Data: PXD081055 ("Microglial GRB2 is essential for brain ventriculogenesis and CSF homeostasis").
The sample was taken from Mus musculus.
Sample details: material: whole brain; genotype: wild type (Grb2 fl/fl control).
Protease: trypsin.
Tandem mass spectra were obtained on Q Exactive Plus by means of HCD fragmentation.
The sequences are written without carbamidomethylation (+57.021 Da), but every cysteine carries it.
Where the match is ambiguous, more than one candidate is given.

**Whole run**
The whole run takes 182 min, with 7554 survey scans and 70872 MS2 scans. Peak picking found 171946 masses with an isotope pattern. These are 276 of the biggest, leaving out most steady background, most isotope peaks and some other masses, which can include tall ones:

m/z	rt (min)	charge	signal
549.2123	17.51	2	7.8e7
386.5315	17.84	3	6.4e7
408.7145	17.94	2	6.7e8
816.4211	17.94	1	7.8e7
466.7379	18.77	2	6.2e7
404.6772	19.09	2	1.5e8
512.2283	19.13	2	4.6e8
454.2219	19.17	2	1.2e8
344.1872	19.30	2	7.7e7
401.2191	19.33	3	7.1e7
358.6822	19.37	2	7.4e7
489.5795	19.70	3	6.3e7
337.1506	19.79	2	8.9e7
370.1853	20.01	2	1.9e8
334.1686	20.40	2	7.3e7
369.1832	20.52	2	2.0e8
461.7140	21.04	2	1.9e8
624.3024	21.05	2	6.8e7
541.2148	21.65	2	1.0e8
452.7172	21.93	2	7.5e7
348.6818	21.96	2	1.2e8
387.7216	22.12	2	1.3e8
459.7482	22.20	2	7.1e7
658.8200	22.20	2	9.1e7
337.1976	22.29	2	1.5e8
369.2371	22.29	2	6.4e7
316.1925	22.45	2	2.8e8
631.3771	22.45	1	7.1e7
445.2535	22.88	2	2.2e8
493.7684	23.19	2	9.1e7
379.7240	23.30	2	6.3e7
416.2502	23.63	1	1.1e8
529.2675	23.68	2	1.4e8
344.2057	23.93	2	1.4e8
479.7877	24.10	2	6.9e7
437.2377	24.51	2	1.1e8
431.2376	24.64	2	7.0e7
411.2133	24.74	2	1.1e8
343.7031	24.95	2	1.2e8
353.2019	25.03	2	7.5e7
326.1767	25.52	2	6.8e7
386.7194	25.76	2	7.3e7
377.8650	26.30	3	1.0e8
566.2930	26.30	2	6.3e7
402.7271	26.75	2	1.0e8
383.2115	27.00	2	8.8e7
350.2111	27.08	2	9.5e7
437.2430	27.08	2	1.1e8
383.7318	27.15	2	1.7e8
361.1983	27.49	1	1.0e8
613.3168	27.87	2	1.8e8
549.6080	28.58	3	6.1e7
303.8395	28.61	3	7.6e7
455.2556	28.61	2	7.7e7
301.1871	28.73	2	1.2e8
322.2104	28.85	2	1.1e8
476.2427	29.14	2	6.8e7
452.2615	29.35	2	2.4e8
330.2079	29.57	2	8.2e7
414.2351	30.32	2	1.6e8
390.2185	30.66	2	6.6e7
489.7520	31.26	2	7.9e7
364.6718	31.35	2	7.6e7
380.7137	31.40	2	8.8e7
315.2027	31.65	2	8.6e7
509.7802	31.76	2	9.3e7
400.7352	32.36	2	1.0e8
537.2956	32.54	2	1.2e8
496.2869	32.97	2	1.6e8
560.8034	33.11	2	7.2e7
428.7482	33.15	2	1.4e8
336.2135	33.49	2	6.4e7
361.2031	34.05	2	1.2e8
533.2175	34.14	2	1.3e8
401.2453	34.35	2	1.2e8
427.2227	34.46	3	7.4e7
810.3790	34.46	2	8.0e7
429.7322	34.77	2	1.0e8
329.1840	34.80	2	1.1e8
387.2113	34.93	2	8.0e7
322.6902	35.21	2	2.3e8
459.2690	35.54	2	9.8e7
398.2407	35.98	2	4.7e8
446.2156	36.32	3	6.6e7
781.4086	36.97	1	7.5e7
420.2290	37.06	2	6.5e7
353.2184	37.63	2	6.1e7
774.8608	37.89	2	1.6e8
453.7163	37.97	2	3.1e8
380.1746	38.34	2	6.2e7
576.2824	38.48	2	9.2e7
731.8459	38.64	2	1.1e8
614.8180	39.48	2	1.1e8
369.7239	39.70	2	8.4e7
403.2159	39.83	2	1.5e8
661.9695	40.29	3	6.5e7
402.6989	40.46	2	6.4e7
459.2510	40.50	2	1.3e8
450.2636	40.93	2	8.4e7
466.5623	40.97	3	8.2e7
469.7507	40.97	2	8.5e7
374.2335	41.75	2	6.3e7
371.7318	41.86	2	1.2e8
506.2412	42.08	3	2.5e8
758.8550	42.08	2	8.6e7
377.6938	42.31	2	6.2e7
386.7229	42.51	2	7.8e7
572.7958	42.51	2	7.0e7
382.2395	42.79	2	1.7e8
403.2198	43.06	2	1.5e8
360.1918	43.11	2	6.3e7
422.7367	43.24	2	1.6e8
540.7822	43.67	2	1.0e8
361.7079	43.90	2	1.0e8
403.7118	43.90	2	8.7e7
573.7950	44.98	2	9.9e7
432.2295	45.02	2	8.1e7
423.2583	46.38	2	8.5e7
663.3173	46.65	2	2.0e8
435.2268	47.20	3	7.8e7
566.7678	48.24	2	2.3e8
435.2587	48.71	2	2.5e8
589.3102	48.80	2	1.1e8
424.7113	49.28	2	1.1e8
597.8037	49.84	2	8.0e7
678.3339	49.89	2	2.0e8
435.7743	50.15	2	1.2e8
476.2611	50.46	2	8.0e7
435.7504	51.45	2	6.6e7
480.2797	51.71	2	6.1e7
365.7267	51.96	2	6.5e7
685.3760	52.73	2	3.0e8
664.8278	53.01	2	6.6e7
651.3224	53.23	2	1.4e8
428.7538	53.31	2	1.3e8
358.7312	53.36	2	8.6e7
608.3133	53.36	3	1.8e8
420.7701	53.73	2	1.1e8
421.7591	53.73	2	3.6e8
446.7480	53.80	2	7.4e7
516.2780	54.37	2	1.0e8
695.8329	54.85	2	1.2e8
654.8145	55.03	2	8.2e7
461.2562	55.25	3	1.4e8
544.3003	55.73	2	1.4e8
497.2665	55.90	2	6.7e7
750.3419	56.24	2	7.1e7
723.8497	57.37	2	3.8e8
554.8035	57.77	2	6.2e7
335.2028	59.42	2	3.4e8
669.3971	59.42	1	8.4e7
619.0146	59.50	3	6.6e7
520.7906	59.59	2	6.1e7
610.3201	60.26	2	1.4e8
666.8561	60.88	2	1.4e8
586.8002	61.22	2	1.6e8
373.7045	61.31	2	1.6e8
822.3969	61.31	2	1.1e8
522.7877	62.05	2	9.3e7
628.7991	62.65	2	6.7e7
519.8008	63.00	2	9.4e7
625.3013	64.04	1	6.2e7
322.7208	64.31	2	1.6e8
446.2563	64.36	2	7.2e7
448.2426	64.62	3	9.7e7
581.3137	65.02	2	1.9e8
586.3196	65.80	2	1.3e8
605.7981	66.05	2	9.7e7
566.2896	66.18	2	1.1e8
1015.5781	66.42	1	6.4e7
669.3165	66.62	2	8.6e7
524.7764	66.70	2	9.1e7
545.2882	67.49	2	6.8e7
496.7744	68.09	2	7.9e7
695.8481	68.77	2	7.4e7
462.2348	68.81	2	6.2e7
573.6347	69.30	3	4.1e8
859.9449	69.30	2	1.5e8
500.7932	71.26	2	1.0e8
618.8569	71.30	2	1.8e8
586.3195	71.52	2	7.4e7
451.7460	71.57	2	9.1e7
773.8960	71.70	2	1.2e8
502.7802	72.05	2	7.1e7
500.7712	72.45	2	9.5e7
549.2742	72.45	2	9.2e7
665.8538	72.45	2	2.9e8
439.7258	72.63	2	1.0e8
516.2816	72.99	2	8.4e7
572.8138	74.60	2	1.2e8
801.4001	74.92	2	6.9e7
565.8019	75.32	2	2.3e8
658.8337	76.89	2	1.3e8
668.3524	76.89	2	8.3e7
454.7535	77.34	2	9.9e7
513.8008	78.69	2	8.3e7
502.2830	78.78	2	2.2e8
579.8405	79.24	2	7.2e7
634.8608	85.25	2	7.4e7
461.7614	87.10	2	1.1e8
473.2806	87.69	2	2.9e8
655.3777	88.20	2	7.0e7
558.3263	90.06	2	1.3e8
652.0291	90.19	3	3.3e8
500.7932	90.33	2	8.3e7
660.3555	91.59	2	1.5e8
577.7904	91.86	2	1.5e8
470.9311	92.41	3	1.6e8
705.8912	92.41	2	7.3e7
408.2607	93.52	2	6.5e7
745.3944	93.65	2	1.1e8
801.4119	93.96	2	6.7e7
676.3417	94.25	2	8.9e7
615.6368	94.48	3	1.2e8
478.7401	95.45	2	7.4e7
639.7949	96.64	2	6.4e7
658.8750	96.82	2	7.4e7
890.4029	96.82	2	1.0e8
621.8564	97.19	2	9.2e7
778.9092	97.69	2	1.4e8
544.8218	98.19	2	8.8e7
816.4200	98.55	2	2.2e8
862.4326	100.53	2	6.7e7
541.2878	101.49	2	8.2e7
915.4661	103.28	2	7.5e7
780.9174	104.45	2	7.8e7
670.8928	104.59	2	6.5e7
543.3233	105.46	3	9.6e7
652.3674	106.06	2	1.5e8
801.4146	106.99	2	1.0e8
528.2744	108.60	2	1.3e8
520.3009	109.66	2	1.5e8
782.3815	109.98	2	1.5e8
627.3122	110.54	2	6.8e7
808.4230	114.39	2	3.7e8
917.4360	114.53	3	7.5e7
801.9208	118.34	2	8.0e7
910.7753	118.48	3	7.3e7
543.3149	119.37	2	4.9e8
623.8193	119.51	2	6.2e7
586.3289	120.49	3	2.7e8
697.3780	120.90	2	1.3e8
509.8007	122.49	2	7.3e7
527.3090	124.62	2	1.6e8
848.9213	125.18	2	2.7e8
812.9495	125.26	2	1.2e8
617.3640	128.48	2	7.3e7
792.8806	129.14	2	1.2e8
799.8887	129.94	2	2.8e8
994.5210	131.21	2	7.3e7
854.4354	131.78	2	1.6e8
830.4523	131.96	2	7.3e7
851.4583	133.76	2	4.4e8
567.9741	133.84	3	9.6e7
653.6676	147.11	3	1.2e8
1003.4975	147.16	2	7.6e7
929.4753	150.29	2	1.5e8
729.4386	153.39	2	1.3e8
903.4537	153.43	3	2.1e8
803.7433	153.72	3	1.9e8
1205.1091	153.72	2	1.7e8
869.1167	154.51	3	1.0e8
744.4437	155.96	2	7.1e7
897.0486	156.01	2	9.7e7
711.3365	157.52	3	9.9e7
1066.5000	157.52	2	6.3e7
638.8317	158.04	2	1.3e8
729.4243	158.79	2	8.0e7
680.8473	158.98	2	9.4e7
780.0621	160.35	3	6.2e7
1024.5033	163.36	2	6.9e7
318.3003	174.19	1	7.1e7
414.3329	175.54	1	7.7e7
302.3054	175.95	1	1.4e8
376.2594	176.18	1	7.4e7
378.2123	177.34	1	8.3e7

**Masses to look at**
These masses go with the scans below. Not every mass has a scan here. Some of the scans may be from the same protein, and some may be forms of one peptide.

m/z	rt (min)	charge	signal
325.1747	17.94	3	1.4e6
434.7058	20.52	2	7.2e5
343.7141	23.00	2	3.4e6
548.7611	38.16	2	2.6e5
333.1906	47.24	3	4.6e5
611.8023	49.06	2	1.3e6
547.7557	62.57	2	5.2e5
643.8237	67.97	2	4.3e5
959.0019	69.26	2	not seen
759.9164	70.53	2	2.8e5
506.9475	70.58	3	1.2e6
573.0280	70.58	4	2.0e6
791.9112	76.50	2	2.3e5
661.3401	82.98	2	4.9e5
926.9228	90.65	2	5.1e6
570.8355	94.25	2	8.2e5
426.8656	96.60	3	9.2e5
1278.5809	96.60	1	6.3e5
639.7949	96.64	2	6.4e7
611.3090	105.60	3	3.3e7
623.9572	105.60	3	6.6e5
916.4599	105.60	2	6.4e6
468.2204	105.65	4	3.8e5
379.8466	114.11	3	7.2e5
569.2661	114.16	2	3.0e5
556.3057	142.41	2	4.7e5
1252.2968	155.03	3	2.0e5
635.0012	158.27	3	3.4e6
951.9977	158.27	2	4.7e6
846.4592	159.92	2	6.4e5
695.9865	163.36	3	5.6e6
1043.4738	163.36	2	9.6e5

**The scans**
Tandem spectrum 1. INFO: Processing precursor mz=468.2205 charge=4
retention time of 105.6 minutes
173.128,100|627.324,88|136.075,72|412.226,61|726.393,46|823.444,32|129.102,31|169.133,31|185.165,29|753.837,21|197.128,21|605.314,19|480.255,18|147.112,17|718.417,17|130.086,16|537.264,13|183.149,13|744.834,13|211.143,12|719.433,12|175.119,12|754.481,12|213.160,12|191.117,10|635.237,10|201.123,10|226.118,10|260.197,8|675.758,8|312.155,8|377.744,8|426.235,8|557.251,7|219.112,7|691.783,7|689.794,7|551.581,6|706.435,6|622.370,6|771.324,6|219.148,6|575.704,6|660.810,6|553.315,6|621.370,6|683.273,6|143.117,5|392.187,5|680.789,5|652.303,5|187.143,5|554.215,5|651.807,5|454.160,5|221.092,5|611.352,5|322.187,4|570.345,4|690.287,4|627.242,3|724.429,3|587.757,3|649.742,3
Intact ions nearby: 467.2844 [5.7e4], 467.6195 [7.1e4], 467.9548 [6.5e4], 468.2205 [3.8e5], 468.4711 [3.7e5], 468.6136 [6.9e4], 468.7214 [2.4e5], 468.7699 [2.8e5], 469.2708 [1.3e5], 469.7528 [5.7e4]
Fragment assignments:
147.112: y1 +K
260.197: y2 +L
187.143: y3++ +I
660.810: y10++
753.837: y12++ +GE
557.251: y13+++ +Y
201.123: b2 +SI
554.215: b9++
675.758: b11++ +EN
129.102: y1-H2O
130.086: y1-NH3
587.757: y9-H2O++
651.807: y10-H2O++
652.303: y10-NH3++
744.834: y12-H2O++
173.128: a2
136.075: imm Y
ID: SIYGEKFEDENFILK + a calcium ion in place of two protons (+37.947 Da) (site open), probable, 90%

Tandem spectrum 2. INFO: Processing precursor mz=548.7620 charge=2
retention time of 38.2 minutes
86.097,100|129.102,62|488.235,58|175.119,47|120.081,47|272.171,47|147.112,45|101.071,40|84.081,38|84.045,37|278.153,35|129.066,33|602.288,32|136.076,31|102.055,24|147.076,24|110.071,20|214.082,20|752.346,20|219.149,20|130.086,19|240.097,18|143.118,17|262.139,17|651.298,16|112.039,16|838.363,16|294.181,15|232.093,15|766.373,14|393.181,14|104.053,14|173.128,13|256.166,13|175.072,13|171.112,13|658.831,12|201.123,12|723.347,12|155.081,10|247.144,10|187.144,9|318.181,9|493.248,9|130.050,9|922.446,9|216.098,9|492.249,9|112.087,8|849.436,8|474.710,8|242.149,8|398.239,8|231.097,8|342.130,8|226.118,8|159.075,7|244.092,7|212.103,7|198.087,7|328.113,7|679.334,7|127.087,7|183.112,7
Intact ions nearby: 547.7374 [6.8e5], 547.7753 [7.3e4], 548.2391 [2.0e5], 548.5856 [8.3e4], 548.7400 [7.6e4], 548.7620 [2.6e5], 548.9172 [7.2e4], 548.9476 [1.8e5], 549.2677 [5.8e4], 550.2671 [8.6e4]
Fragment assignments:
147.112: y1 +K
262.139: y2 +D
488.235: y4 +PE
651.298: y5 +Y
752.346: y6 +T
922.446: y8 +GL
175.072: b2 +SS
232.093: b3 +G
129.102: y1-H2O
130.086: y1-NH3
214.082: b3-H2O
147.076: a2
342.130: internal-PED
84.045: imm E-H2O
84.081: imm K-NH3
86.097: imm L/I
102.055: imm E
136.076: imm Y
ID: SSGLTYPEDK, confident, 99%

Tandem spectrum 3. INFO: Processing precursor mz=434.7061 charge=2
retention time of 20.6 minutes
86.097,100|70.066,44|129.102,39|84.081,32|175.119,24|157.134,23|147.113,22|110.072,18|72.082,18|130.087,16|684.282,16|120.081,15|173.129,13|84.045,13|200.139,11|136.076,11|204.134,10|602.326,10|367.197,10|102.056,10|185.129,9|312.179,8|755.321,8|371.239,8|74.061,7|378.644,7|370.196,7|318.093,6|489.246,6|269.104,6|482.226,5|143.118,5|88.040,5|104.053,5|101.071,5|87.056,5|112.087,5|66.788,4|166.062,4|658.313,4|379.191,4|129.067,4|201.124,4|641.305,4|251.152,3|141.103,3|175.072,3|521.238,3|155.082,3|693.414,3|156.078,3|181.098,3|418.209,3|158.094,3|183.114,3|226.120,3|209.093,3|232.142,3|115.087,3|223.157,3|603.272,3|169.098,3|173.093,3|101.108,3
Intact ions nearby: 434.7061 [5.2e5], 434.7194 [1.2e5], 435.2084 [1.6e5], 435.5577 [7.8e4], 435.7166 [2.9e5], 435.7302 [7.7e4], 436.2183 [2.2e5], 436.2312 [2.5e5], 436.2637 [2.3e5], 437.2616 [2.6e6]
Fragment assignments:
147.113: y1 +K
204.134: y2 +G
367.197: y3 +Y
482.226: y4 +D
684.282: y6 +SD
755.321: y7 +A
185.129: b2 +LA
129.102: y1-H2O
130.087: y1-NH3
157.134: a2
318.093: internal-SDD
84.081: imm K-NH3
86.097: imm L/I
88.040: imm D
101.108: imm K
136.076: imm Y
ID: LASDDYGK, confident, 99%

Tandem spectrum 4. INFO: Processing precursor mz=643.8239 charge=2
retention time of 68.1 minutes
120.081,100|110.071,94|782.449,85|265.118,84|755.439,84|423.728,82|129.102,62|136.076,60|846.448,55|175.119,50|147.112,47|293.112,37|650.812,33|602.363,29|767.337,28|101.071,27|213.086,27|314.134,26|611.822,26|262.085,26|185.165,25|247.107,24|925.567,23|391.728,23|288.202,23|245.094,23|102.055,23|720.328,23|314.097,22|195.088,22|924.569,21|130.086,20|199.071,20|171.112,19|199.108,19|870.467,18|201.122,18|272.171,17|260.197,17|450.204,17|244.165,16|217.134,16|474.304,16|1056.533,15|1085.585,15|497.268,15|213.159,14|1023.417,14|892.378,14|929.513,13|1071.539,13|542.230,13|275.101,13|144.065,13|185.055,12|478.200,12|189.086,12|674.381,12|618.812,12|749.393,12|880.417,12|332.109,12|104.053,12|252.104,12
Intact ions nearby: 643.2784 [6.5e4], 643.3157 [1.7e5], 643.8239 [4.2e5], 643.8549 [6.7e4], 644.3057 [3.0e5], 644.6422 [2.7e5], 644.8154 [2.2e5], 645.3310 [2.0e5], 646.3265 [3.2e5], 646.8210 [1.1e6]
Fragment assignments:
147.112: y1 +K
260.197: y2 +L
195.088: b2 +HG
767.337: b8
880.417: b9 +I
129.102: y1-H2O
130.086: y1-NH3
1085.585: y11-CH4SO
611.822: prec-CH4SO++
104.053: imm M
110.071: imm H
ID: HGDGATLDIM[Oxidation]LK, probable, 90%

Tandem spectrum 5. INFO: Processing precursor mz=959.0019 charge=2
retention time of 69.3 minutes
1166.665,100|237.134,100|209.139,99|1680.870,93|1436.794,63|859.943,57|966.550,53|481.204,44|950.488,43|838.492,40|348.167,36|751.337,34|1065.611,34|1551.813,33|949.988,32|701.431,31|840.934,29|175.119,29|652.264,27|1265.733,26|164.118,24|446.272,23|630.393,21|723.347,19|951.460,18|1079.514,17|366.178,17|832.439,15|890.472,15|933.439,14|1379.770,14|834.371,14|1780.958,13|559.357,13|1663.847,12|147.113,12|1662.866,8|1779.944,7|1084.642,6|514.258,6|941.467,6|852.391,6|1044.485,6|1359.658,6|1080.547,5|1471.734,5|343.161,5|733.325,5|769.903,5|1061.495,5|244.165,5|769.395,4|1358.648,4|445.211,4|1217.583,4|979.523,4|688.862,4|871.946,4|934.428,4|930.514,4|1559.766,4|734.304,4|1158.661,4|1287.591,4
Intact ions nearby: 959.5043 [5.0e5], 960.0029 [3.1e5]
Fragment assignments:
175.119: y1 +R
446.272: y4 +SAL
559.357: y5 +L
630.393: y6 +A
701.431: y7 +A
838.492: y8 +H
966.550: y9 +Q
1065.611: y10 +V
1166.665: y11 +T
1265.733: y12 +V
1379.770: y13 +N
1436.794: y14 +G
1551.813: y15 +D
1680.870: y16 +E
840.934: y16++
1779.944: y17 +V
890.472: y17++
237.134: b2 +HV
366.178: b3 +E
481.204: b4 +D
652.264: b6 +GN
751.337: b7 +V
852.391: b8 +T
951.460: b9 +V
1079.514: b10 +Q
1358.648: b13 +HAA
1471.734: b14 +L
871.946: b17++ +SAL
1662.866: y16-H2O
1663.847: y16-NH3
348.167: b3-H2O
733.325: b7-H2O
734.304: b7-NH3
834.371: b8-H2O
933.439: b9-H2O
934.428: b9-NH3
1061.495: b10-H2O
209.139: a2
723.347: a7
949.988: prec-H2O++
950.488: prec-NH3++
1359.658: b13 isotope
1780.958: y17 isotope
ID: HVEDGNVTVQHAALSALR, confident, 99%

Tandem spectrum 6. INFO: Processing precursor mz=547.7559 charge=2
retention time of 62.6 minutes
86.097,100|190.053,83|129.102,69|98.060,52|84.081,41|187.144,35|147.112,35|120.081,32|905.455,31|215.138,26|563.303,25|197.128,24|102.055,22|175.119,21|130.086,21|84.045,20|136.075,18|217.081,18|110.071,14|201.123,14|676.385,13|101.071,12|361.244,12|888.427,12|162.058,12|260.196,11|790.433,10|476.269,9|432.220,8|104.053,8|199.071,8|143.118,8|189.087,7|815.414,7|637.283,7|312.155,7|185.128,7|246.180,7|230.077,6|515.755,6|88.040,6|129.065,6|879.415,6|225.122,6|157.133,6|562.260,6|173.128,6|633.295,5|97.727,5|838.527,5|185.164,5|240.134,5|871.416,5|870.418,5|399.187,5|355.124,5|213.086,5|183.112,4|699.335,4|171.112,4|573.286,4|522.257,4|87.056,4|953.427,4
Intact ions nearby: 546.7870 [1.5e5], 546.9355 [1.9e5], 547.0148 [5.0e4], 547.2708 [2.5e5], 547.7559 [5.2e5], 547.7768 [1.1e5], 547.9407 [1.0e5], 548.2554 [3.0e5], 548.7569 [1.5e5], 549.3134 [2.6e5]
Fragment assignments:
147.112: y1 +K
260.196: y2 +L
361.244: y3 +T
476.269: y4 +D
563.303: y5 +S
676.385: y6 +L
790.433: y7 +N
905.455: y8 +D
190.053: b1 +[Acetyl]-M[Oxidation]
129.102: y1-H2O
130.086: y1-NH3
888.427: y8-NH3
355.124: b3-CH4SO
162.058: a1
515.755: prec-CH4SO++
84.081: imm K-NH3
86.097: imm L/I
87.056: imm N
88.040: imm D
104.053: imm M
ID: [Acetyl]-M[Oxidation]DNLSDTLK, confident, 99%

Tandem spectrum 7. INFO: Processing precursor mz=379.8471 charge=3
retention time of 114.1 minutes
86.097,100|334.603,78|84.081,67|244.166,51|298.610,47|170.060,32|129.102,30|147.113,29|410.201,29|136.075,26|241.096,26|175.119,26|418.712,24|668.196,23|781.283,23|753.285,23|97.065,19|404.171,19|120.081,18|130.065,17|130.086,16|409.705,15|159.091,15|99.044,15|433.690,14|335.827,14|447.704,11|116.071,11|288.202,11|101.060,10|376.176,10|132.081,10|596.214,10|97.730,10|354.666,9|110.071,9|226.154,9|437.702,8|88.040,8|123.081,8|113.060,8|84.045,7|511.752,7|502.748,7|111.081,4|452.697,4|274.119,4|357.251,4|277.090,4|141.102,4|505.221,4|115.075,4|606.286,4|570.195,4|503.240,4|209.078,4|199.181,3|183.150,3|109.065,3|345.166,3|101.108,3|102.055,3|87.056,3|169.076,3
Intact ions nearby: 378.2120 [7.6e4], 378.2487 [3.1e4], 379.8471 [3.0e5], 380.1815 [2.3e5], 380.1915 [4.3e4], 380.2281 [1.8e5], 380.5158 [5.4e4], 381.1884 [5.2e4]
Fragment assignments:
147.113: y1 +K
244.166: y2 +P
357.251: y3 +I
418.712: y7++
511.752: y8++ +W
668.196: b5
781.283: b6 +L
129.102: y1-H2O
130.086: y1-NH3
226.154: y2-H2O
606.286: y5-NH3
409.705: y7-H2O++
410.201: y7-NH3++
502.748: y8-H2O++
503.240: y8-NH3++
88.040: a1
274.119: a2
753.285: a6
84.081: imm K-NH3
86.097: imm L/I
87.056: imm N
101.108: imm K
159.091: imm W
ID: DWNVDLIPK, carrying a calcium ion in place of two protons (+37.947 Da) at an undetermined site, probable, 90%

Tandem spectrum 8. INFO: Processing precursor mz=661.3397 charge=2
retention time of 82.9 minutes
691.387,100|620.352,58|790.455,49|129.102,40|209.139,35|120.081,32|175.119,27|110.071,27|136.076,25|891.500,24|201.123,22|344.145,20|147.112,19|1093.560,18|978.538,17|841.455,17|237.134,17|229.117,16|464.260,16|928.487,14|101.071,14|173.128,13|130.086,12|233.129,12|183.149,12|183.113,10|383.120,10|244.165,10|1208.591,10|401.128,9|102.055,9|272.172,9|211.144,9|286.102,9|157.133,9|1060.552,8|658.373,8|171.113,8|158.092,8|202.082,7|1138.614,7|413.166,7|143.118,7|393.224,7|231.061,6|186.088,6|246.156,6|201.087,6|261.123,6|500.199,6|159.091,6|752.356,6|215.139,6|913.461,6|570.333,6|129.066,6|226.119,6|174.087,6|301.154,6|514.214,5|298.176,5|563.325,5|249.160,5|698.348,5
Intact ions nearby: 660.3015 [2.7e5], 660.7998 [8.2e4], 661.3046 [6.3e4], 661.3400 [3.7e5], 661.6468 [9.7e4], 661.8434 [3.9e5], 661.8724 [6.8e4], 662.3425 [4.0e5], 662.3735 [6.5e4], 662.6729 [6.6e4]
Fragment assignments:
175.119: y1 +R
246.156: y2 +A
393.224: y3 +F
464.260: y4 +A
563.325: y5 +V
620.352: y6 +G
691.387: y7 +A
790.455: y8 +V
891.500: y9 +T
978.538: y10 +S
1093.560: y11 +D
1208.591: y12 +D
229.117: b2 +LD
344.145: b3 +D
158.092: y1-NH3
413.166: b4-H2O
514.214: b5-H2O
201.123: a2
101.071: internal-AG-CO
129.066: internal-AG
143.118: internal-VA-CO
171.113: internal-VA
231.061: internal-DD
120.081: imm F
ID: LDDSTVAGVAFAR, confident, 99%

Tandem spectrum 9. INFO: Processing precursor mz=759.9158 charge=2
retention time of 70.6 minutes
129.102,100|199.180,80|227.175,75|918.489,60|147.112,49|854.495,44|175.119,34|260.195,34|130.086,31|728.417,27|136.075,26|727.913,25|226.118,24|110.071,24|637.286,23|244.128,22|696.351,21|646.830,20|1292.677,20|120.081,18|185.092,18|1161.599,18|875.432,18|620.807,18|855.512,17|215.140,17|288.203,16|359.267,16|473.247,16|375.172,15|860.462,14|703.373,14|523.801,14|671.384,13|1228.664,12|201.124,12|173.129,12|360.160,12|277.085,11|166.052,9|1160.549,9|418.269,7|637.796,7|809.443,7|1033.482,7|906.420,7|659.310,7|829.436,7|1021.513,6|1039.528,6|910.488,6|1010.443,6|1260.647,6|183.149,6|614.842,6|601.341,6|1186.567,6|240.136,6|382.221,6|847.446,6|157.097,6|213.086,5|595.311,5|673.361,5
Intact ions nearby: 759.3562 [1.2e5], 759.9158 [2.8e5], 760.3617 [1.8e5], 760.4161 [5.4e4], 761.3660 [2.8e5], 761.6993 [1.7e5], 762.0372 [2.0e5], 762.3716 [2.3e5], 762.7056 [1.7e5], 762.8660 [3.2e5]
Fragment assignments:
147.112: y1 +K
260.195: y2 +L
359.267: y3 +V
918.489: y8
523.801: y9++ +K
1161.599: y10 +D
1292.677: y11 +M
646.830: y11++
703.373: y12++ +L
227.175: b2 +IL
473.247: b4 +MD
601.341: b5 +K
1160.549: b10
129.102: y1-H2O
130.086: y1-NH3
854.495: y8-CH4SO
1228.664: y11-CH4SO
199.180: a2
727.913: prec-CH4SO++
360.160: internal-LMD
728.417: prec-CH4SO++ isotope
ID: ILMDKPEM[Oxidation]SVVLK, confident, 99%
Probable co-eluting peptide: TTEM[Oxidation]ETIYDLGTK/2 at m/z 759.36, with y6 696.351, y7 809.443, y8 910.488, y9 1039.528, y10 1186.567

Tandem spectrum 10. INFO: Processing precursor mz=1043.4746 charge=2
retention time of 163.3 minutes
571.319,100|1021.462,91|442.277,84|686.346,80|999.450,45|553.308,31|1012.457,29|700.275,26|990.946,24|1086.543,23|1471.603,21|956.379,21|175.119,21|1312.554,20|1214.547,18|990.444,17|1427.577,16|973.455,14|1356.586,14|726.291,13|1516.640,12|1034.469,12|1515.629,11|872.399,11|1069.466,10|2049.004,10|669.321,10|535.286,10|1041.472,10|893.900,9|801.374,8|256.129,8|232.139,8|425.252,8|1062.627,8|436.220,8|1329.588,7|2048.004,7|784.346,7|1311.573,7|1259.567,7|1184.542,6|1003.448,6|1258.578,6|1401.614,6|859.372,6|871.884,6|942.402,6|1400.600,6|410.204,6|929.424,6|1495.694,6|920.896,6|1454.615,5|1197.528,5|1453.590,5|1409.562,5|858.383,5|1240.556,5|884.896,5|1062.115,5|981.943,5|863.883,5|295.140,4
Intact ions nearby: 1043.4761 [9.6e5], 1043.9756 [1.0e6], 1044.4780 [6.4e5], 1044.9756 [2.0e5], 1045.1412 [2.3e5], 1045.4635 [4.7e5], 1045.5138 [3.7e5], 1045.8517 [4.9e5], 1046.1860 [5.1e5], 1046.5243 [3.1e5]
Fragment assignments:
175.119: y1 +R
232.139: y2 +G
442.277: y4 +PL
571.319: y5 +E
686.346: y6 +D
801.374: y7 +D
872.399: y8 +A
973.455: y9 +T
1086.543: y10 +I
1495.694: y13 +FFD
1214.547: b10
1400.600: b12 +AD
1515.629: b13 +D
425.252: y4-NH3
553.308: y5-H2O
669.321: y6-NH3
784.346: y7-NH3
1184.542: y11-NH3
1197.528: b10-NH3
1034.469: prec-H2O++
1401.614: b12 isotope
1516.640: b13 isotope
ID: VNPT[Phospho]VFFDITADDEPLGR, probable, 85%

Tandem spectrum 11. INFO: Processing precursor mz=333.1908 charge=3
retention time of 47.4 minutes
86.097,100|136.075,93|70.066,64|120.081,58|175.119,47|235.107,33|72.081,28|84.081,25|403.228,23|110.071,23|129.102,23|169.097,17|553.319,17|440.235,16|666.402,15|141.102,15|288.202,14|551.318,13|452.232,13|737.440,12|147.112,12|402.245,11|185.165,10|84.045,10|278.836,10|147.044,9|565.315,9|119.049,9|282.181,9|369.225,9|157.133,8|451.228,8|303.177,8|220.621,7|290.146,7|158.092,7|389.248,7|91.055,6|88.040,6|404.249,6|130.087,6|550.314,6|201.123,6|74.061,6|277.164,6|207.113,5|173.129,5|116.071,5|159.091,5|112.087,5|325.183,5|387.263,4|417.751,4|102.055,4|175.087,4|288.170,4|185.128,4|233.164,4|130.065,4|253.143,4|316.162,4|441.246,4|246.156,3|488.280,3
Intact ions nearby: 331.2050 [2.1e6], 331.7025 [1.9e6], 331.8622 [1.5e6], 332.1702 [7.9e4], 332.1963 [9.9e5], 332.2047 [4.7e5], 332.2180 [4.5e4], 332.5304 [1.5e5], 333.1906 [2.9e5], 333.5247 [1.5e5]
Fragment assignments:
175.119: y1 +R
303.177: y2 +Q
440.235: y3 +H
220.621: y3++
553.319: y4 +L
277.164: y4++
666.402: y5 +L
737.440: y6 +A
369.225: y6++
417.751: y7++ +P
278.836: y7+++
158.092: y1-NH3
141.102: internal-PA-CO
157.133: internal-AL-CO
169.097: internal-PA
185.128: internal-AL
282.181: internal-PAL
70.066: imm P
84.045: imm Q-NH3
86.097: imm L/I
110.071: imm H
112.087: imm R-NH3
136.075: imm Y
ID: YPALLHQR, confident, 99%

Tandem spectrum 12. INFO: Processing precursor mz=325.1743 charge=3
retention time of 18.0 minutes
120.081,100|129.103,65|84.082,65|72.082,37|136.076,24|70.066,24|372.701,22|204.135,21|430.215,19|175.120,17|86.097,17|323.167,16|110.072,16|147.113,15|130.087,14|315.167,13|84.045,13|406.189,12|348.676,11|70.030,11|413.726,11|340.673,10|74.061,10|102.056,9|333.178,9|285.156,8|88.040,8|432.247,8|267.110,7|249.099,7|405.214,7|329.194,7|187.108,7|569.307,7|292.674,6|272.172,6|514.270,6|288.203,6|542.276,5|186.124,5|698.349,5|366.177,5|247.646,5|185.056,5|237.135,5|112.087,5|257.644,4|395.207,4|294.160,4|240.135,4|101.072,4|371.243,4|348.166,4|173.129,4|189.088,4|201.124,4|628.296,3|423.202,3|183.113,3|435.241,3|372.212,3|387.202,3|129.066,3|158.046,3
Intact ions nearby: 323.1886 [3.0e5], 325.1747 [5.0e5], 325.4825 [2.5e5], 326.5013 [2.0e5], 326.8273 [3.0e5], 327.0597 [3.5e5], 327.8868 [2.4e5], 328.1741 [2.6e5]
Fragment assignments:
147.113: y1 +K
74.061: y1++
204.135: y2 +G
333.178: y3 +E
432.247: y4 +V
569.307: y5 +H
285.156: y5++
698.349: y6 +E
413.726: y7++ +K
405.214: b3 +FKE
542.276: b4 +H
129.103: y1-H2O
130.087: y1-NH3
186.124: y2-H2O
187.108: y2-NH3
315.167: y3-H2O
340.673: y6-H2O++
387.202: b3-H2O
348.166: internal-EHV-H2O
366.177: internal-EHV
395.207: internal-KEH
423.202: internal-HVEG
72.082: imm V
84.045: imm E-H2O
84.082: imm K-NH3
102.056: imm E
110.072: imm H
120.081: imm F
ID: FKEHVEGK, confident, 99%

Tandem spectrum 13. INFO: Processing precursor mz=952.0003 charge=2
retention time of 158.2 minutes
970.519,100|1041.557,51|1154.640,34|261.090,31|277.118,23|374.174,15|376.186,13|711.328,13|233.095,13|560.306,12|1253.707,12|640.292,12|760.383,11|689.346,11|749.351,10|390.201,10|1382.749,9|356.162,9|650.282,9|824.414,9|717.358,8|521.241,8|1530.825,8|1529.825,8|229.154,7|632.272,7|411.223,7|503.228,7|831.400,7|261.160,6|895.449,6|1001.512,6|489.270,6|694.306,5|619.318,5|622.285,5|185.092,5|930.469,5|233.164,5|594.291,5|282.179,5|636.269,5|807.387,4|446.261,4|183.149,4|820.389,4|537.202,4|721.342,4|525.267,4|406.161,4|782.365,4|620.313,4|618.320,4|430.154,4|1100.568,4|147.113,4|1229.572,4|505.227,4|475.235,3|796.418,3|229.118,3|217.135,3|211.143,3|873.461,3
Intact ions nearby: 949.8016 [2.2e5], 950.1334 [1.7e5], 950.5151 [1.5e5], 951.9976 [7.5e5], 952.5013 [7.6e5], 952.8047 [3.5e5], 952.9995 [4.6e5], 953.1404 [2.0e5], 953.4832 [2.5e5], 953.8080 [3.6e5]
Fragment assignments:
147.113: y1 +K
446.261: y4 +DAI
560.306: y5 +N
689.346: y6 +E
760.383: y7 +A
873.461: y8 +L
970.519: y9 +P
1041.557: y10 +A
1154.640: y11 +L
1253.707: y12 +V
1382.749: y13 +E
1529.825: y14 +F
261.090: b2 +EM
374.174: b3 +I
521.241: b4 +F
650.282: b5 +E
749.351: b6 +V
356.162: b3-H2O
503.228: b4-H2O
632.272: b5-H2O
233.095: a2
622.285: a5
183.149: internal-PL-CO
211.143: internal-PL
229.118: internal-EV
233.164: internal-IF-CO
261.160: internal-IF
277.118: internal-FE
282.179: internal-LAP
376.186: internal-FEV
390.201: internal-IFE
411.223: internal-PLAE
430.154: internal-AEND
489.270: internal-IFEV
525.267: internal-PLAEN
640.292: internal-PLAEND
1530.825: y14 isotope
ID: EMIFEVLAPLAENDAIK, confident, 99%

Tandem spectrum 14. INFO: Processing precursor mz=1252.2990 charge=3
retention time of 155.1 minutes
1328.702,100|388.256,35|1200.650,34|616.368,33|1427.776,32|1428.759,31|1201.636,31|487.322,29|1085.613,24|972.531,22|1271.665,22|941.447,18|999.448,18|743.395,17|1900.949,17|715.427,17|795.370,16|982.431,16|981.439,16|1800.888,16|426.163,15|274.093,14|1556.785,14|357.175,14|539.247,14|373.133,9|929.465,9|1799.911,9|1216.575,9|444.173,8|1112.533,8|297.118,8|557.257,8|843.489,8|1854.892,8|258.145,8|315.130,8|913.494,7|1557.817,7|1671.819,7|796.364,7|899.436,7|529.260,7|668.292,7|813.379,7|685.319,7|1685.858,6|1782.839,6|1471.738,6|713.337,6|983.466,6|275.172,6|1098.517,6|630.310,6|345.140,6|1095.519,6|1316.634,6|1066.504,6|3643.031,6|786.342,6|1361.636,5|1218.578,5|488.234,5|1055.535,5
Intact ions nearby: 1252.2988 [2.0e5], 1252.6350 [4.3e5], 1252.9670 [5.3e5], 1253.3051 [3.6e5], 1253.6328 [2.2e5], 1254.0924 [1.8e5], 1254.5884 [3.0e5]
Fragment assignments:
275.172: y2 +QK
388.256: y3 +L
487.322: y4 +V
616.368: y5 +E
715.427: y6 +V
843.489: y7 +Q
972.531: y8 +E
1085.613: y9 +L
1200.650: y10 +D
1271.665: y11 +A
1328.702: y12 +G
1427.776: y13 +V
1685.858: y15 +EE
1799.911: y16 +N
1900.949: y17 +T
1471.738: y26++
315.130: b3 +EAN
444.173: b4 +E
557.257: b5 +L
685.319: b6 +Q
813.379: b7 +Q
999.448: b8 +W
1112.533: b9 +I
1854.892: b16
258.145: y2-NH3
297.118: b3-H2O
426.163: b4-H2O
539.247: b5-H2O
668.292: b6-NH3
795.370: b7-H2O
981.439: b8-H2O
982.431: b8-NH3
1095.519: b9-NH3
529.260: a5
345.140: internal-TNE
357.175: internal-NEL
373.133: internal-NEE
488.234: internal-TEKE
ID: EANELQQWITEKEAALTNEEVGADLEQVEVLQK, confident, 99%

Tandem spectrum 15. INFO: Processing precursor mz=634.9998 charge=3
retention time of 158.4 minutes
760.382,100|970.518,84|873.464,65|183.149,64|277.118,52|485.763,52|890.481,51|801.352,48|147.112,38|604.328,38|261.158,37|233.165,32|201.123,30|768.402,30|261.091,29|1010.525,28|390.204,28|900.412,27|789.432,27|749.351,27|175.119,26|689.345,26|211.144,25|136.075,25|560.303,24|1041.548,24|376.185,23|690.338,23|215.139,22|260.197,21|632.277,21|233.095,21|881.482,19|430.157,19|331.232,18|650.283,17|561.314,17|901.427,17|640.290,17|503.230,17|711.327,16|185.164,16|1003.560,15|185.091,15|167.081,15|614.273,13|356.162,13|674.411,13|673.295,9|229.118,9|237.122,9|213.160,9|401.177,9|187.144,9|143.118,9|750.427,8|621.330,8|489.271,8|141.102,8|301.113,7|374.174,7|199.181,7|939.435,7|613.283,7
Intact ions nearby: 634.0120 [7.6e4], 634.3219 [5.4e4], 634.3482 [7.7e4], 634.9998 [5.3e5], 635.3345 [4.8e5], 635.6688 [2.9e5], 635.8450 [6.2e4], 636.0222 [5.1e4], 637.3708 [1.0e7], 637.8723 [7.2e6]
The same neutral mass as scan 13, in a different charge state and at about the same time. The peaks in common include scan 13's b6, y1, y5, y6, y7, y8, y9 and y10.
Fragment assignments:
147.112: y1 +K
260.197: y2 +I
331.232: y3 +A
560.303: y5 +ND
689.345: y6 +E
760.382: y7 +A
873.464: y8 +L
970.518: y9 +P
485.763: y9++
1041.548: y10 +A
261.091: b2 +EM
374.174: b3 +I
650.283: b5 +FE
749.351: b6 +V
356.162: b3-H2O
503.230: b4-H2O
632.277: b5-H2O
233.095: a2
301.113: internal-NDA
376.185: internal-FEV
390.204: internal-IFE
430.157: internal-AEND
489.271: internal-IFEV
640.290: internal-PLAEND
ID: EMIFEVLAPLAENDAIK, confident, 99%
Probable co-eluting peptide: TAHSFEQVLTDITEAIK/3 at m/z 635.00, with b6 673.295, y6 674.411, y7 789.432, b7 801.352, y8 890.481, y9 1003.560

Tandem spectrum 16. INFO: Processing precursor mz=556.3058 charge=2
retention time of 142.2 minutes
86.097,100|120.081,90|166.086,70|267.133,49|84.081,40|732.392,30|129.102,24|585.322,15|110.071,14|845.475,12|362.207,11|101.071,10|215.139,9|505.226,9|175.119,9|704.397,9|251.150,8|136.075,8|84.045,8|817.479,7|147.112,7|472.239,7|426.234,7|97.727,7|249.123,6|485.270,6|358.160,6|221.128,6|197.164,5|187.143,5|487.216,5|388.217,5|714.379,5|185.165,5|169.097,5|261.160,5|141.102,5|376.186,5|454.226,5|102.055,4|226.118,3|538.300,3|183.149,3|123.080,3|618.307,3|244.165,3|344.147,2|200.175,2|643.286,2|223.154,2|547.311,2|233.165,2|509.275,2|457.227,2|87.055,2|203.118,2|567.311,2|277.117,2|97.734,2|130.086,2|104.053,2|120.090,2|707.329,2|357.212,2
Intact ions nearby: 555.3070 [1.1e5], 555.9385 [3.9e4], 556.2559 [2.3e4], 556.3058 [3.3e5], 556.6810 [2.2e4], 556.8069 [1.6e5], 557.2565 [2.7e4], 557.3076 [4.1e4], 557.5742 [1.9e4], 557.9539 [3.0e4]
Fragment assignments:
166.086: y1 +F
267.133: y2 +T
357.212: b3 +KVE
472.239: b4 +D
585.322: b5 +L
732.392: b6 +F
845.475: b7 +L
249.123: y2-H2O
362.207: y3-H2O
509.275: y4-H2O
454.226: b4-H2O
567.311: b5-H2O
714.379: b6-H2O
200.175: a2
704.397: a6
817.479: a7
187.143: internal-LT-CO
215.139: internal-LT
233.165: internal-LF-CO
261.160: internal-LF
344.147: internal-VED
358.160: internal-EDL
376.186: internal-DLF
457.227: internal-VEDL
505.226: internal-EDLF
84.045: imm E-H2O
84.081: imm K-NH3
86.097: imm L/I
102.055: imm E
120.081: imm F
ID: KVEDLFLTF, confident, 99%

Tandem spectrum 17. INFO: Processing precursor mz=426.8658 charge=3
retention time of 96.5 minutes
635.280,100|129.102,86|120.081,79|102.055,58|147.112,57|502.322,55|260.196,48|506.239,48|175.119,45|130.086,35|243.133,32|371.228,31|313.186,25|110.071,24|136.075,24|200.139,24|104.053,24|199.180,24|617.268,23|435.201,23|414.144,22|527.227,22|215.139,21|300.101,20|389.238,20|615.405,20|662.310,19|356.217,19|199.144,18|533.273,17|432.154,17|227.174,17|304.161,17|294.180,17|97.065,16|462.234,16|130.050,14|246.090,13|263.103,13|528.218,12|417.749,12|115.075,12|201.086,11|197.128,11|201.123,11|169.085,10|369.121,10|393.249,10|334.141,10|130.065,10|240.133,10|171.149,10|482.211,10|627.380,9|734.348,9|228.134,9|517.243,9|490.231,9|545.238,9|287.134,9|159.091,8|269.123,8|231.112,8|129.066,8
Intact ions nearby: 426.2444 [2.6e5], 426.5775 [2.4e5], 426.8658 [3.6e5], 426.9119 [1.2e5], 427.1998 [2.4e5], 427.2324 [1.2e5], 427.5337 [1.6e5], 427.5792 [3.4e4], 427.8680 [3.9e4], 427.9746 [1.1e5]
Fragment assignments:
175.119: y1 +R
304.161: y2 +E
435.201: y3 +M
506.239: y4 +A
635.280: y5 +E
734.348: y6 +V
432.154: b4
545.238: b5 +I
287.134: y2-NH3
617.268: y5-H2O
300.101: b3-H2O
414.144: b4-H2O
527.227: b5-H2O
102.055: a1
517.243: a5
104.053: imm M
ID: EGMNIVEAMER, confident, 99%
Probable co-eluting peptide: AKFDAELLEIK/3 at m/z 426.24, with y1 147.112, b2 200.139, y2 260.196, y3 389.238, b4 462.234, y4 502.322, b5 533.273, y5 615.405, b6 662.310

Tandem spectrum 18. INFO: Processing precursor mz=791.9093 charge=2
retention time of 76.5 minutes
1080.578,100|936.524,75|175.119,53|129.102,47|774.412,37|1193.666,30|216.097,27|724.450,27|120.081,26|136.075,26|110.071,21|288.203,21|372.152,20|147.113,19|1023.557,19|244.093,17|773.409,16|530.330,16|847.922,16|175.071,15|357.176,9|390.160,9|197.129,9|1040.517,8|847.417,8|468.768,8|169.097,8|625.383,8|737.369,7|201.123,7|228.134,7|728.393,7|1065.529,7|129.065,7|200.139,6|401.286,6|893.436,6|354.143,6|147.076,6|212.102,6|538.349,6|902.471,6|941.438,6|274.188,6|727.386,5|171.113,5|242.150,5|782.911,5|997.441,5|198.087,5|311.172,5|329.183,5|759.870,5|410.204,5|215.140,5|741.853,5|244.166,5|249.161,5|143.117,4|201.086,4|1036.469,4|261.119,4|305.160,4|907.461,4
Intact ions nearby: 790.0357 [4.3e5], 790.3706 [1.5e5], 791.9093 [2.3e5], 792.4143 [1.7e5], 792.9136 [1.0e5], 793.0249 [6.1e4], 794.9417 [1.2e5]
Fragment assignments:
175.119: y1 +R
288.203: y2 +I
401.286: y3 +L
538.349: y4 +H
625.383: y5 +S
724.450: y6 +V
936.524: y8 +PD
468.768: y8++
1023.557: y9 +S
1080.578: y10 +G
1193.666: y11 +L
175.071: b2 +SS
390.160: b4 +SQ
244.093: b3-H2O
372.152: b4-H2O
147.076: a2
782.911: prec-H2O++
143.117: internal-LG-CO
171.113: internal-LG
198.087: internal-SQ-H2O
216.097: internal-SQ
242.150: internal-QL
311.172: internal-SQL-H2O
329.183: internal-SQL
110.071: imm H
ID: SSSQLGSPDVSHLIR, confident, 99%

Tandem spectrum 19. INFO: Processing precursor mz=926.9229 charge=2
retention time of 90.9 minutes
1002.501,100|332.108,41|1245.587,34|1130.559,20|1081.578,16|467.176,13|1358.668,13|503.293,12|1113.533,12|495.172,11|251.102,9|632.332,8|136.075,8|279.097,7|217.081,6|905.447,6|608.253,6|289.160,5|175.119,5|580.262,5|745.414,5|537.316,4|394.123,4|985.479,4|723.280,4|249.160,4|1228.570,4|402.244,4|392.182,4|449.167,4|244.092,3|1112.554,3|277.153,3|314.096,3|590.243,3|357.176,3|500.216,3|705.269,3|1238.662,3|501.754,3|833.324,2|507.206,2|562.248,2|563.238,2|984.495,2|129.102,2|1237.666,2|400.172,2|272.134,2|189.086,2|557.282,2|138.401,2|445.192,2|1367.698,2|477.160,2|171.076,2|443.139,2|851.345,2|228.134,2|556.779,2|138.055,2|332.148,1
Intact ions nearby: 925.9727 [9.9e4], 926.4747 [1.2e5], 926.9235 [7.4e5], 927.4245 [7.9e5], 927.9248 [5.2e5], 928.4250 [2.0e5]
Fragment assignments:
175.119: y1 +R
289.160: y2 +N
402.244: y3 +I
503.293: y4 +T
632.332: y5 +E
745.414: y6 +L
905.447: y7 +C
1002.501: y8 +P
501.754: y8++
1130.559: y9 +Q
1245.587: y10 +D
1358.668: y11 +L
217.081: b2 +TD
332.108: b3 +D
495.172: b4 +Y
608.253: b5 +L
723.280: b6 +D
851.345: b7 +Q
272.134: y2-NH3
984.495: y8-H2O
985.479: y8-NH3
1112.554: y9-H2O
1113.533: y9-NH3
556.779: y9-H2O++
1228.570: y10-NH3
314.096: b3-H2O
477.160: b4-H2O
590.243: b5-H2O
705.269: b6-H2O
833.324: b7-H2O
189.086: a2
467.176: a4
580.262: a5
228.134: internal-IN
244.092: internal-DQ
249.160: internal-YL-CO
251.102: internal-DY-CO
277.153: internal-YL
279.097: internal-DY
357.176: internal-LDQ
392.182: internal-DYL
394.123: internal-DDY
500.216: internal-PCLE
507.206: internal-DDYL
136.075: imm Y
557.282: y9-H2O++ isotope
ID: TDDYLDQPCLETINR, confident, 99%

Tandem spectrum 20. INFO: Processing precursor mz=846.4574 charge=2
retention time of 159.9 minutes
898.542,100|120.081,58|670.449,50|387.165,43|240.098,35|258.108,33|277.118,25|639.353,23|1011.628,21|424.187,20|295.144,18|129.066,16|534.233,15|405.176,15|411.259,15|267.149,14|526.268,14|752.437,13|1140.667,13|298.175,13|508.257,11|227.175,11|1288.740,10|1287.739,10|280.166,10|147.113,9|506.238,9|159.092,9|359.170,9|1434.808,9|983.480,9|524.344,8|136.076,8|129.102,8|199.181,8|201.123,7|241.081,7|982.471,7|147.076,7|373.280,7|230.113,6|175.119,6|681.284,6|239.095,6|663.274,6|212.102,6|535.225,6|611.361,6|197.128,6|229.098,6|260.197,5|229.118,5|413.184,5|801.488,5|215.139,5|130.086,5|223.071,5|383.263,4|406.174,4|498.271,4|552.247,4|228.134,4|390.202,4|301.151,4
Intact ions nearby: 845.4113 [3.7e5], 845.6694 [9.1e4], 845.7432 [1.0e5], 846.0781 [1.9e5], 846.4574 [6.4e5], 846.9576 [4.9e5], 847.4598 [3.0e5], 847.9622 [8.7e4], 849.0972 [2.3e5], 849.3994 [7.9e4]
Fragment assignments:
147.113: y1 +K
260.197: y2 +L
373.280: y3 +I
670.449: y6 +PSI
801.488: y7 +M
898.542: y8 +P
1011.628: y9 +I
1140.667: y10 +E
1287.739: y11 +F
1434.808: y12 +F
258.108: b2 +EQ
405.176: b3 +F
552.247: b4 +F
681.284: b5 +E
129.102: y1-H2O
130.086: y1-NH3
240.098: b2-H2O
241.081: b2-NH3
387.165: b3-H2O
534.233: b4-H2O
663.274: b5-H2O
230.113: a2
199.181: internal-II-CO
201.123: internal-SI
227.175: internal-II
229.098: internal-PM
267.149: internal-FF-CO
277.118: internal-FE
280.166: internal-PSI-H2O
295.144: internal-FF
298.175: internal-PSI
390.202: internal-FEI
406.174: internal-FFE-H2O
411.259: internal-PSII
413.184: internal-PMPS
424.187: internal-FFE
524.344: internal-PSIIL
526.268: internal-PMPSI
639.353: internal-PMPSII
120.081: imm F
1288.740: y11 isotope
ID: EQFFEIPMPSIILK, confident, 99%

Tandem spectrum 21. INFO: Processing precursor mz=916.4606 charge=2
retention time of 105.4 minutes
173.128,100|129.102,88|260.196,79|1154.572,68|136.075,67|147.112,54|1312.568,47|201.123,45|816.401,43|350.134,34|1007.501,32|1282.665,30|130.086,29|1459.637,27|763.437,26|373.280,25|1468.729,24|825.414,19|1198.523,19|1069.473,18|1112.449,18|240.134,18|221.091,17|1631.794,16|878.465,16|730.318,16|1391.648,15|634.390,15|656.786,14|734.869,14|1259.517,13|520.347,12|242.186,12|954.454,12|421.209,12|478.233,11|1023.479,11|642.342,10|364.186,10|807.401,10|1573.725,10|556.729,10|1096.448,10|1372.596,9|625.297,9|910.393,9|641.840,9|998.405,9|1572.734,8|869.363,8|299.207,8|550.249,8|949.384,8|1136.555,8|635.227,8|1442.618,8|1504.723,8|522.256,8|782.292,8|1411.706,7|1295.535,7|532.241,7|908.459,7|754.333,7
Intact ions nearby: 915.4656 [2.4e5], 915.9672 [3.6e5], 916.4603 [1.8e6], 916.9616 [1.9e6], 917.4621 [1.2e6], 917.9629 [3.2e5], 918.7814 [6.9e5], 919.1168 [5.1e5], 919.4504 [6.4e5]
Against scan 1, this peptide measures about 37.95 Da lighter. Recurring here: that scan's b2, y1 and y2. Shifted by that mass, divided by the ion's charge: that scan's b11++ to 656.786, y10++ to 641.840, y12++ to 734.869.
Fragment assignments:
147.112: y1 +K
260.196: y2 +L
373.280: y3 +I
520.347: y4 +F
634.390: y5 +N
763.437: y6 +E
878.465: y7 +D
1007.501: y8 +E
1154.572: y9 +F
1282.665: y10 +K
641.840: y10++
1411.706: y11 +E
1468.729: y12 +G
734.869: y12++
1631.794: y13 +Y
816.401: y13++
201.123: b2 +SI
364.186: b3 +Y
421.209: b4 +G
550.249: b5 +E
825.414: b7 +KF
954.454: b8 +E
1069.473: b9 +D
1198.523: b10 +E
1312.568: b11 +N
656.786: b11++
1459.637: b12 +F
730.318: b12++
129.102: y1-H2O
130.086: y1-NH3
242.186: y2-H2O
1136.555: y9-H2O
532.241: b5-H2O
807.401: b7-H2O
1295.535: b11-NH3
1442.618: b12-NH3
173.128: a2
522.256: a5
221.091: internal-YG
350.134: internal-YGE
136.075: imm Y
642.342: y10++ isotope
ID: SIYGEKFEDENFILK, confident, 99%

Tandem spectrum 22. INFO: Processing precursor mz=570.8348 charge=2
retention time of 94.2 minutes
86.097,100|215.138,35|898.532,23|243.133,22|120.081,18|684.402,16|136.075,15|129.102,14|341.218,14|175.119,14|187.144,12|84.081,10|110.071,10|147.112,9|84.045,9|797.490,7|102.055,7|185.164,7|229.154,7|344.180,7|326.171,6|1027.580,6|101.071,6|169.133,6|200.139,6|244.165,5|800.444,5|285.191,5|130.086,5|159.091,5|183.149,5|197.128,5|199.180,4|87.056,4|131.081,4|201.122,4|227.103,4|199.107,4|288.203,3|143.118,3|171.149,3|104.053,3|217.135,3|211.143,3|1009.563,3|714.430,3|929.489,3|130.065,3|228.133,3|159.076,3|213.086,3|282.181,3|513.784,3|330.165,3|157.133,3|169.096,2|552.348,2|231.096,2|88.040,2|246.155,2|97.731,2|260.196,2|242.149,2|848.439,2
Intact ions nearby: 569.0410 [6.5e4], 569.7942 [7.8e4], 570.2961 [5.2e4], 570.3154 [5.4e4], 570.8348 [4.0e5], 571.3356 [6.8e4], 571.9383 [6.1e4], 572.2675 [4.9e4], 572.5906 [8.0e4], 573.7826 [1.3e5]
Fragment assignments:
175.119: y1 +R
288.203: y2 +I
285.191: y5++ +PAL
684.402: y6 +D
797.490: y7 +L
898.532: y8 +T
1027.580: y9 +E
243.133: b2 +IE
344.180: b3 +T
552.348: y5-NH3
1009.563: y9-H2O
326.171: b3-H2O
215.138: a2
169.096: internal-PA
213.086: internal-DP
231.096: internal-ET
282.181: internal-PAL
330.165: internal-TLD
84.045: imm E-H2O
86.097: imm L/I
88.040: imm D
102.055: imm E
ID: IETLDPALIR, confident, 99%

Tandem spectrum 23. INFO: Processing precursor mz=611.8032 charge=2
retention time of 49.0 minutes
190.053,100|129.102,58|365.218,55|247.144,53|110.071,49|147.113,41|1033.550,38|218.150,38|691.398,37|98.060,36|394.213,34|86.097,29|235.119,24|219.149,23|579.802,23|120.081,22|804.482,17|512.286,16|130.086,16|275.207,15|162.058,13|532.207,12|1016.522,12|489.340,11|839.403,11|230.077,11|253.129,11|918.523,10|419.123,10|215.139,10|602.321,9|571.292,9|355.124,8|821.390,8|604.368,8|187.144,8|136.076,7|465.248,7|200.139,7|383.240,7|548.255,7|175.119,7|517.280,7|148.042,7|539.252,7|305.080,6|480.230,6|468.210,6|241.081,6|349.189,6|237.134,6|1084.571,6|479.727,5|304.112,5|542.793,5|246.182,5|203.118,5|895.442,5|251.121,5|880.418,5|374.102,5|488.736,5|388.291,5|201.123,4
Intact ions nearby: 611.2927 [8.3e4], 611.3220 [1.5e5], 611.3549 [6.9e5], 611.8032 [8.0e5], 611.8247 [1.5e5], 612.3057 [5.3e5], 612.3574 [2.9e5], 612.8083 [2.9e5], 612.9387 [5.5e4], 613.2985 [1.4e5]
Against scan 6, this peptide measures about 128.09 Da heavier. The peaks in common include scan 6's b1 and y1. Shifted by that mass: that scan's y2 to 388.291 (y3 here), y3 to 489.340 (y4 here), y4 to 604.368 (y5 here), y5 to 691.398 (y6 here), y6 to 804.482 (y7 here).
Fragment assignments:
147.113: y1 +K
275.207: y2 +K
388.291: y3 +L
489.340: y4 +T
604.368: y5 +D
691.398: y6 +S
804.482: y7 +L
918.523: y8 +N
1033.550: y9 +D
517.280: y9++
190.053: b1 +[Acetyl]-M[Oxidation]
305.080: b2 +D
419.123: b3 +N
532.207: b4 +L
129.102: y1-H2O
130.086: y1-NH3
1016.522: y9-NH3
241.081: b2-CH4SO
355.124: b3-CH4SO
468.210: b4-CH4SO
162.058: a1
579.802: prec-CH4SO++
304.112: internal-SDT
86.097: imm L/I
ID: [Acetyl]-M[Oxidation]DNLSDTLKK, confident, 99%

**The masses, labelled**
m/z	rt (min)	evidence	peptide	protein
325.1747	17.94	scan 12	FKEHVEGK	Npepps
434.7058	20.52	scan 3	LASDDYGK	Sptan1
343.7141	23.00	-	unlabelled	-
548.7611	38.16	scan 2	SSGLTYPEDK	Ubr3
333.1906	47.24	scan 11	YPALLHQR	Gdpd1
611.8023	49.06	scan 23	[Acetyl]-M[Oxidation]DNLSDTLKK	Rap1gds1
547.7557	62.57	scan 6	[Acetyl]-M[Oxidation]DNLSDTLK	Rap1gds1
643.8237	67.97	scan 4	HGDGATLDIM[Oxidation]LK	Npepps
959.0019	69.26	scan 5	HVEDGNVTVQHAALSALR	Rap1gds1
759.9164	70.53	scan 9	ILMDKPEM[Oxidation]SVVLK	Npepps
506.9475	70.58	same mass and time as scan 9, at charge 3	ILMDKPEM[Oxidation]SVVLK	Npepps
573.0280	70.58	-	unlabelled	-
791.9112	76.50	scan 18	SSSQLGSPDVSHLIR	Tanc2
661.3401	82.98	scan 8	LDDSTVAGVAFAR	Arfgef3
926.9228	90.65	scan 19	TDDYLDQPCLETINR	Gdi1
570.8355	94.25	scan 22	IETLDPALIR	Psmc1
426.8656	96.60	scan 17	EGMNIVEAMER	Ppia
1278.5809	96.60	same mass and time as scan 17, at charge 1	EGMNIVEAMER	Ppia
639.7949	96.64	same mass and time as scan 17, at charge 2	EGMNIVEAMER	Ppia
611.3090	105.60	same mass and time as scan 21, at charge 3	SIYGEKFEDENFILK	Ppia
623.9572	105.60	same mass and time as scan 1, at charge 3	SIYGEKFEDENFILK with a calcium ion in place of two protons (+37.947 Da); the site is not settled	Ppia
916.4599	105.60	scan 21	SIYGEKFEDENFILK	Ppia
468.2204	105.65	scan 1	SIYGEKFEDENFILK with a calcium ion in place of two protons (+37.947 Da); the site is not settled	Ppia
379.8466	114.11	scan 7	DWNVDLIPK plus a calcium ion in place of two protons (+37.947 Da), site not determined	Gdi1 (or a close relative)
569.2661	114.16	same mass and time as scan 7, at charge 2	DWNVDLIPK, carrying a calcium ion in place of two protons (+37.947 Da) at an undetermined site	Gdi1 (or a close relative)
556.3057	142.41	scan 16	KVEDLFLTF	Sptan1
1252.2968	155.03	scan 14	EANELQQWITEKEAALTNEEVGADLEQVEVLQK	Sptan1
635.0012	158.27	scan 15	EMIFEVLAPLAENDAIK	Rap1gds1
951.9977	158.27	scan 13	EMIFEVLAPLAENDAIK	Rap1gds1
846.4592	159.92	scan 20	EQFFEIPMPSIILK	Gdpd1
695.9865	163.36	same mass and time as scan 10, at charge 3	VNPT[Phospho]VFFDITADDEPLGR	Ppia
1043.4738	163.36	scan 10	VNPT[Phospho]VFFDITADDEPLGR	Ppia

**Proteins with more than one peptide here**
- Scans 1, 10, 17 and 21: 3 peptides of Peptidyl-prolyl cis-trans isomerase A (Ppia, P17742). These scans cover residues 2-19, 77-91 and 134-144 of its 164 residues.
- Scans 3, 14 and 16: 3 peptides of Spectrin alpha chain, non-erythrocytic 1 (Sptan1, P16546). These scans cover residues 701-708, 1099-1131 and 2088-2096 of its 2472 residues.
- Scans 4, 9 and 12: 3 peptides of Puromycin-sensitive aminopeptidase (Npepps, Q11011). These scans cover residues 560-572, 730-737 and 755-766 of its 920 residues.
- Scans 5, 6, 13, 15 and 23: 4 peptides of Rap1 GTPase-GDP dissociation stimulator 1 (Rap1gds1, E9Q912). These scans cover residues 1-10, 242-258 and 369-386 of its 607 residues.
- Scans 7 and 19: 2 peptides of Rab GDP dissociation inhibitor alpha (Gdi1, P50396). These scans cover residues 71-79 and 194-208 of its 447 residues. 1 of the peptides could also come from a close relative.
- Scans 11 and 20: 2 peptides of Lysophospholipase D GDPD1 (Gdpd1, Q9CRY7). These scans cover residues 26-33 and 224-237 of its 314 residues.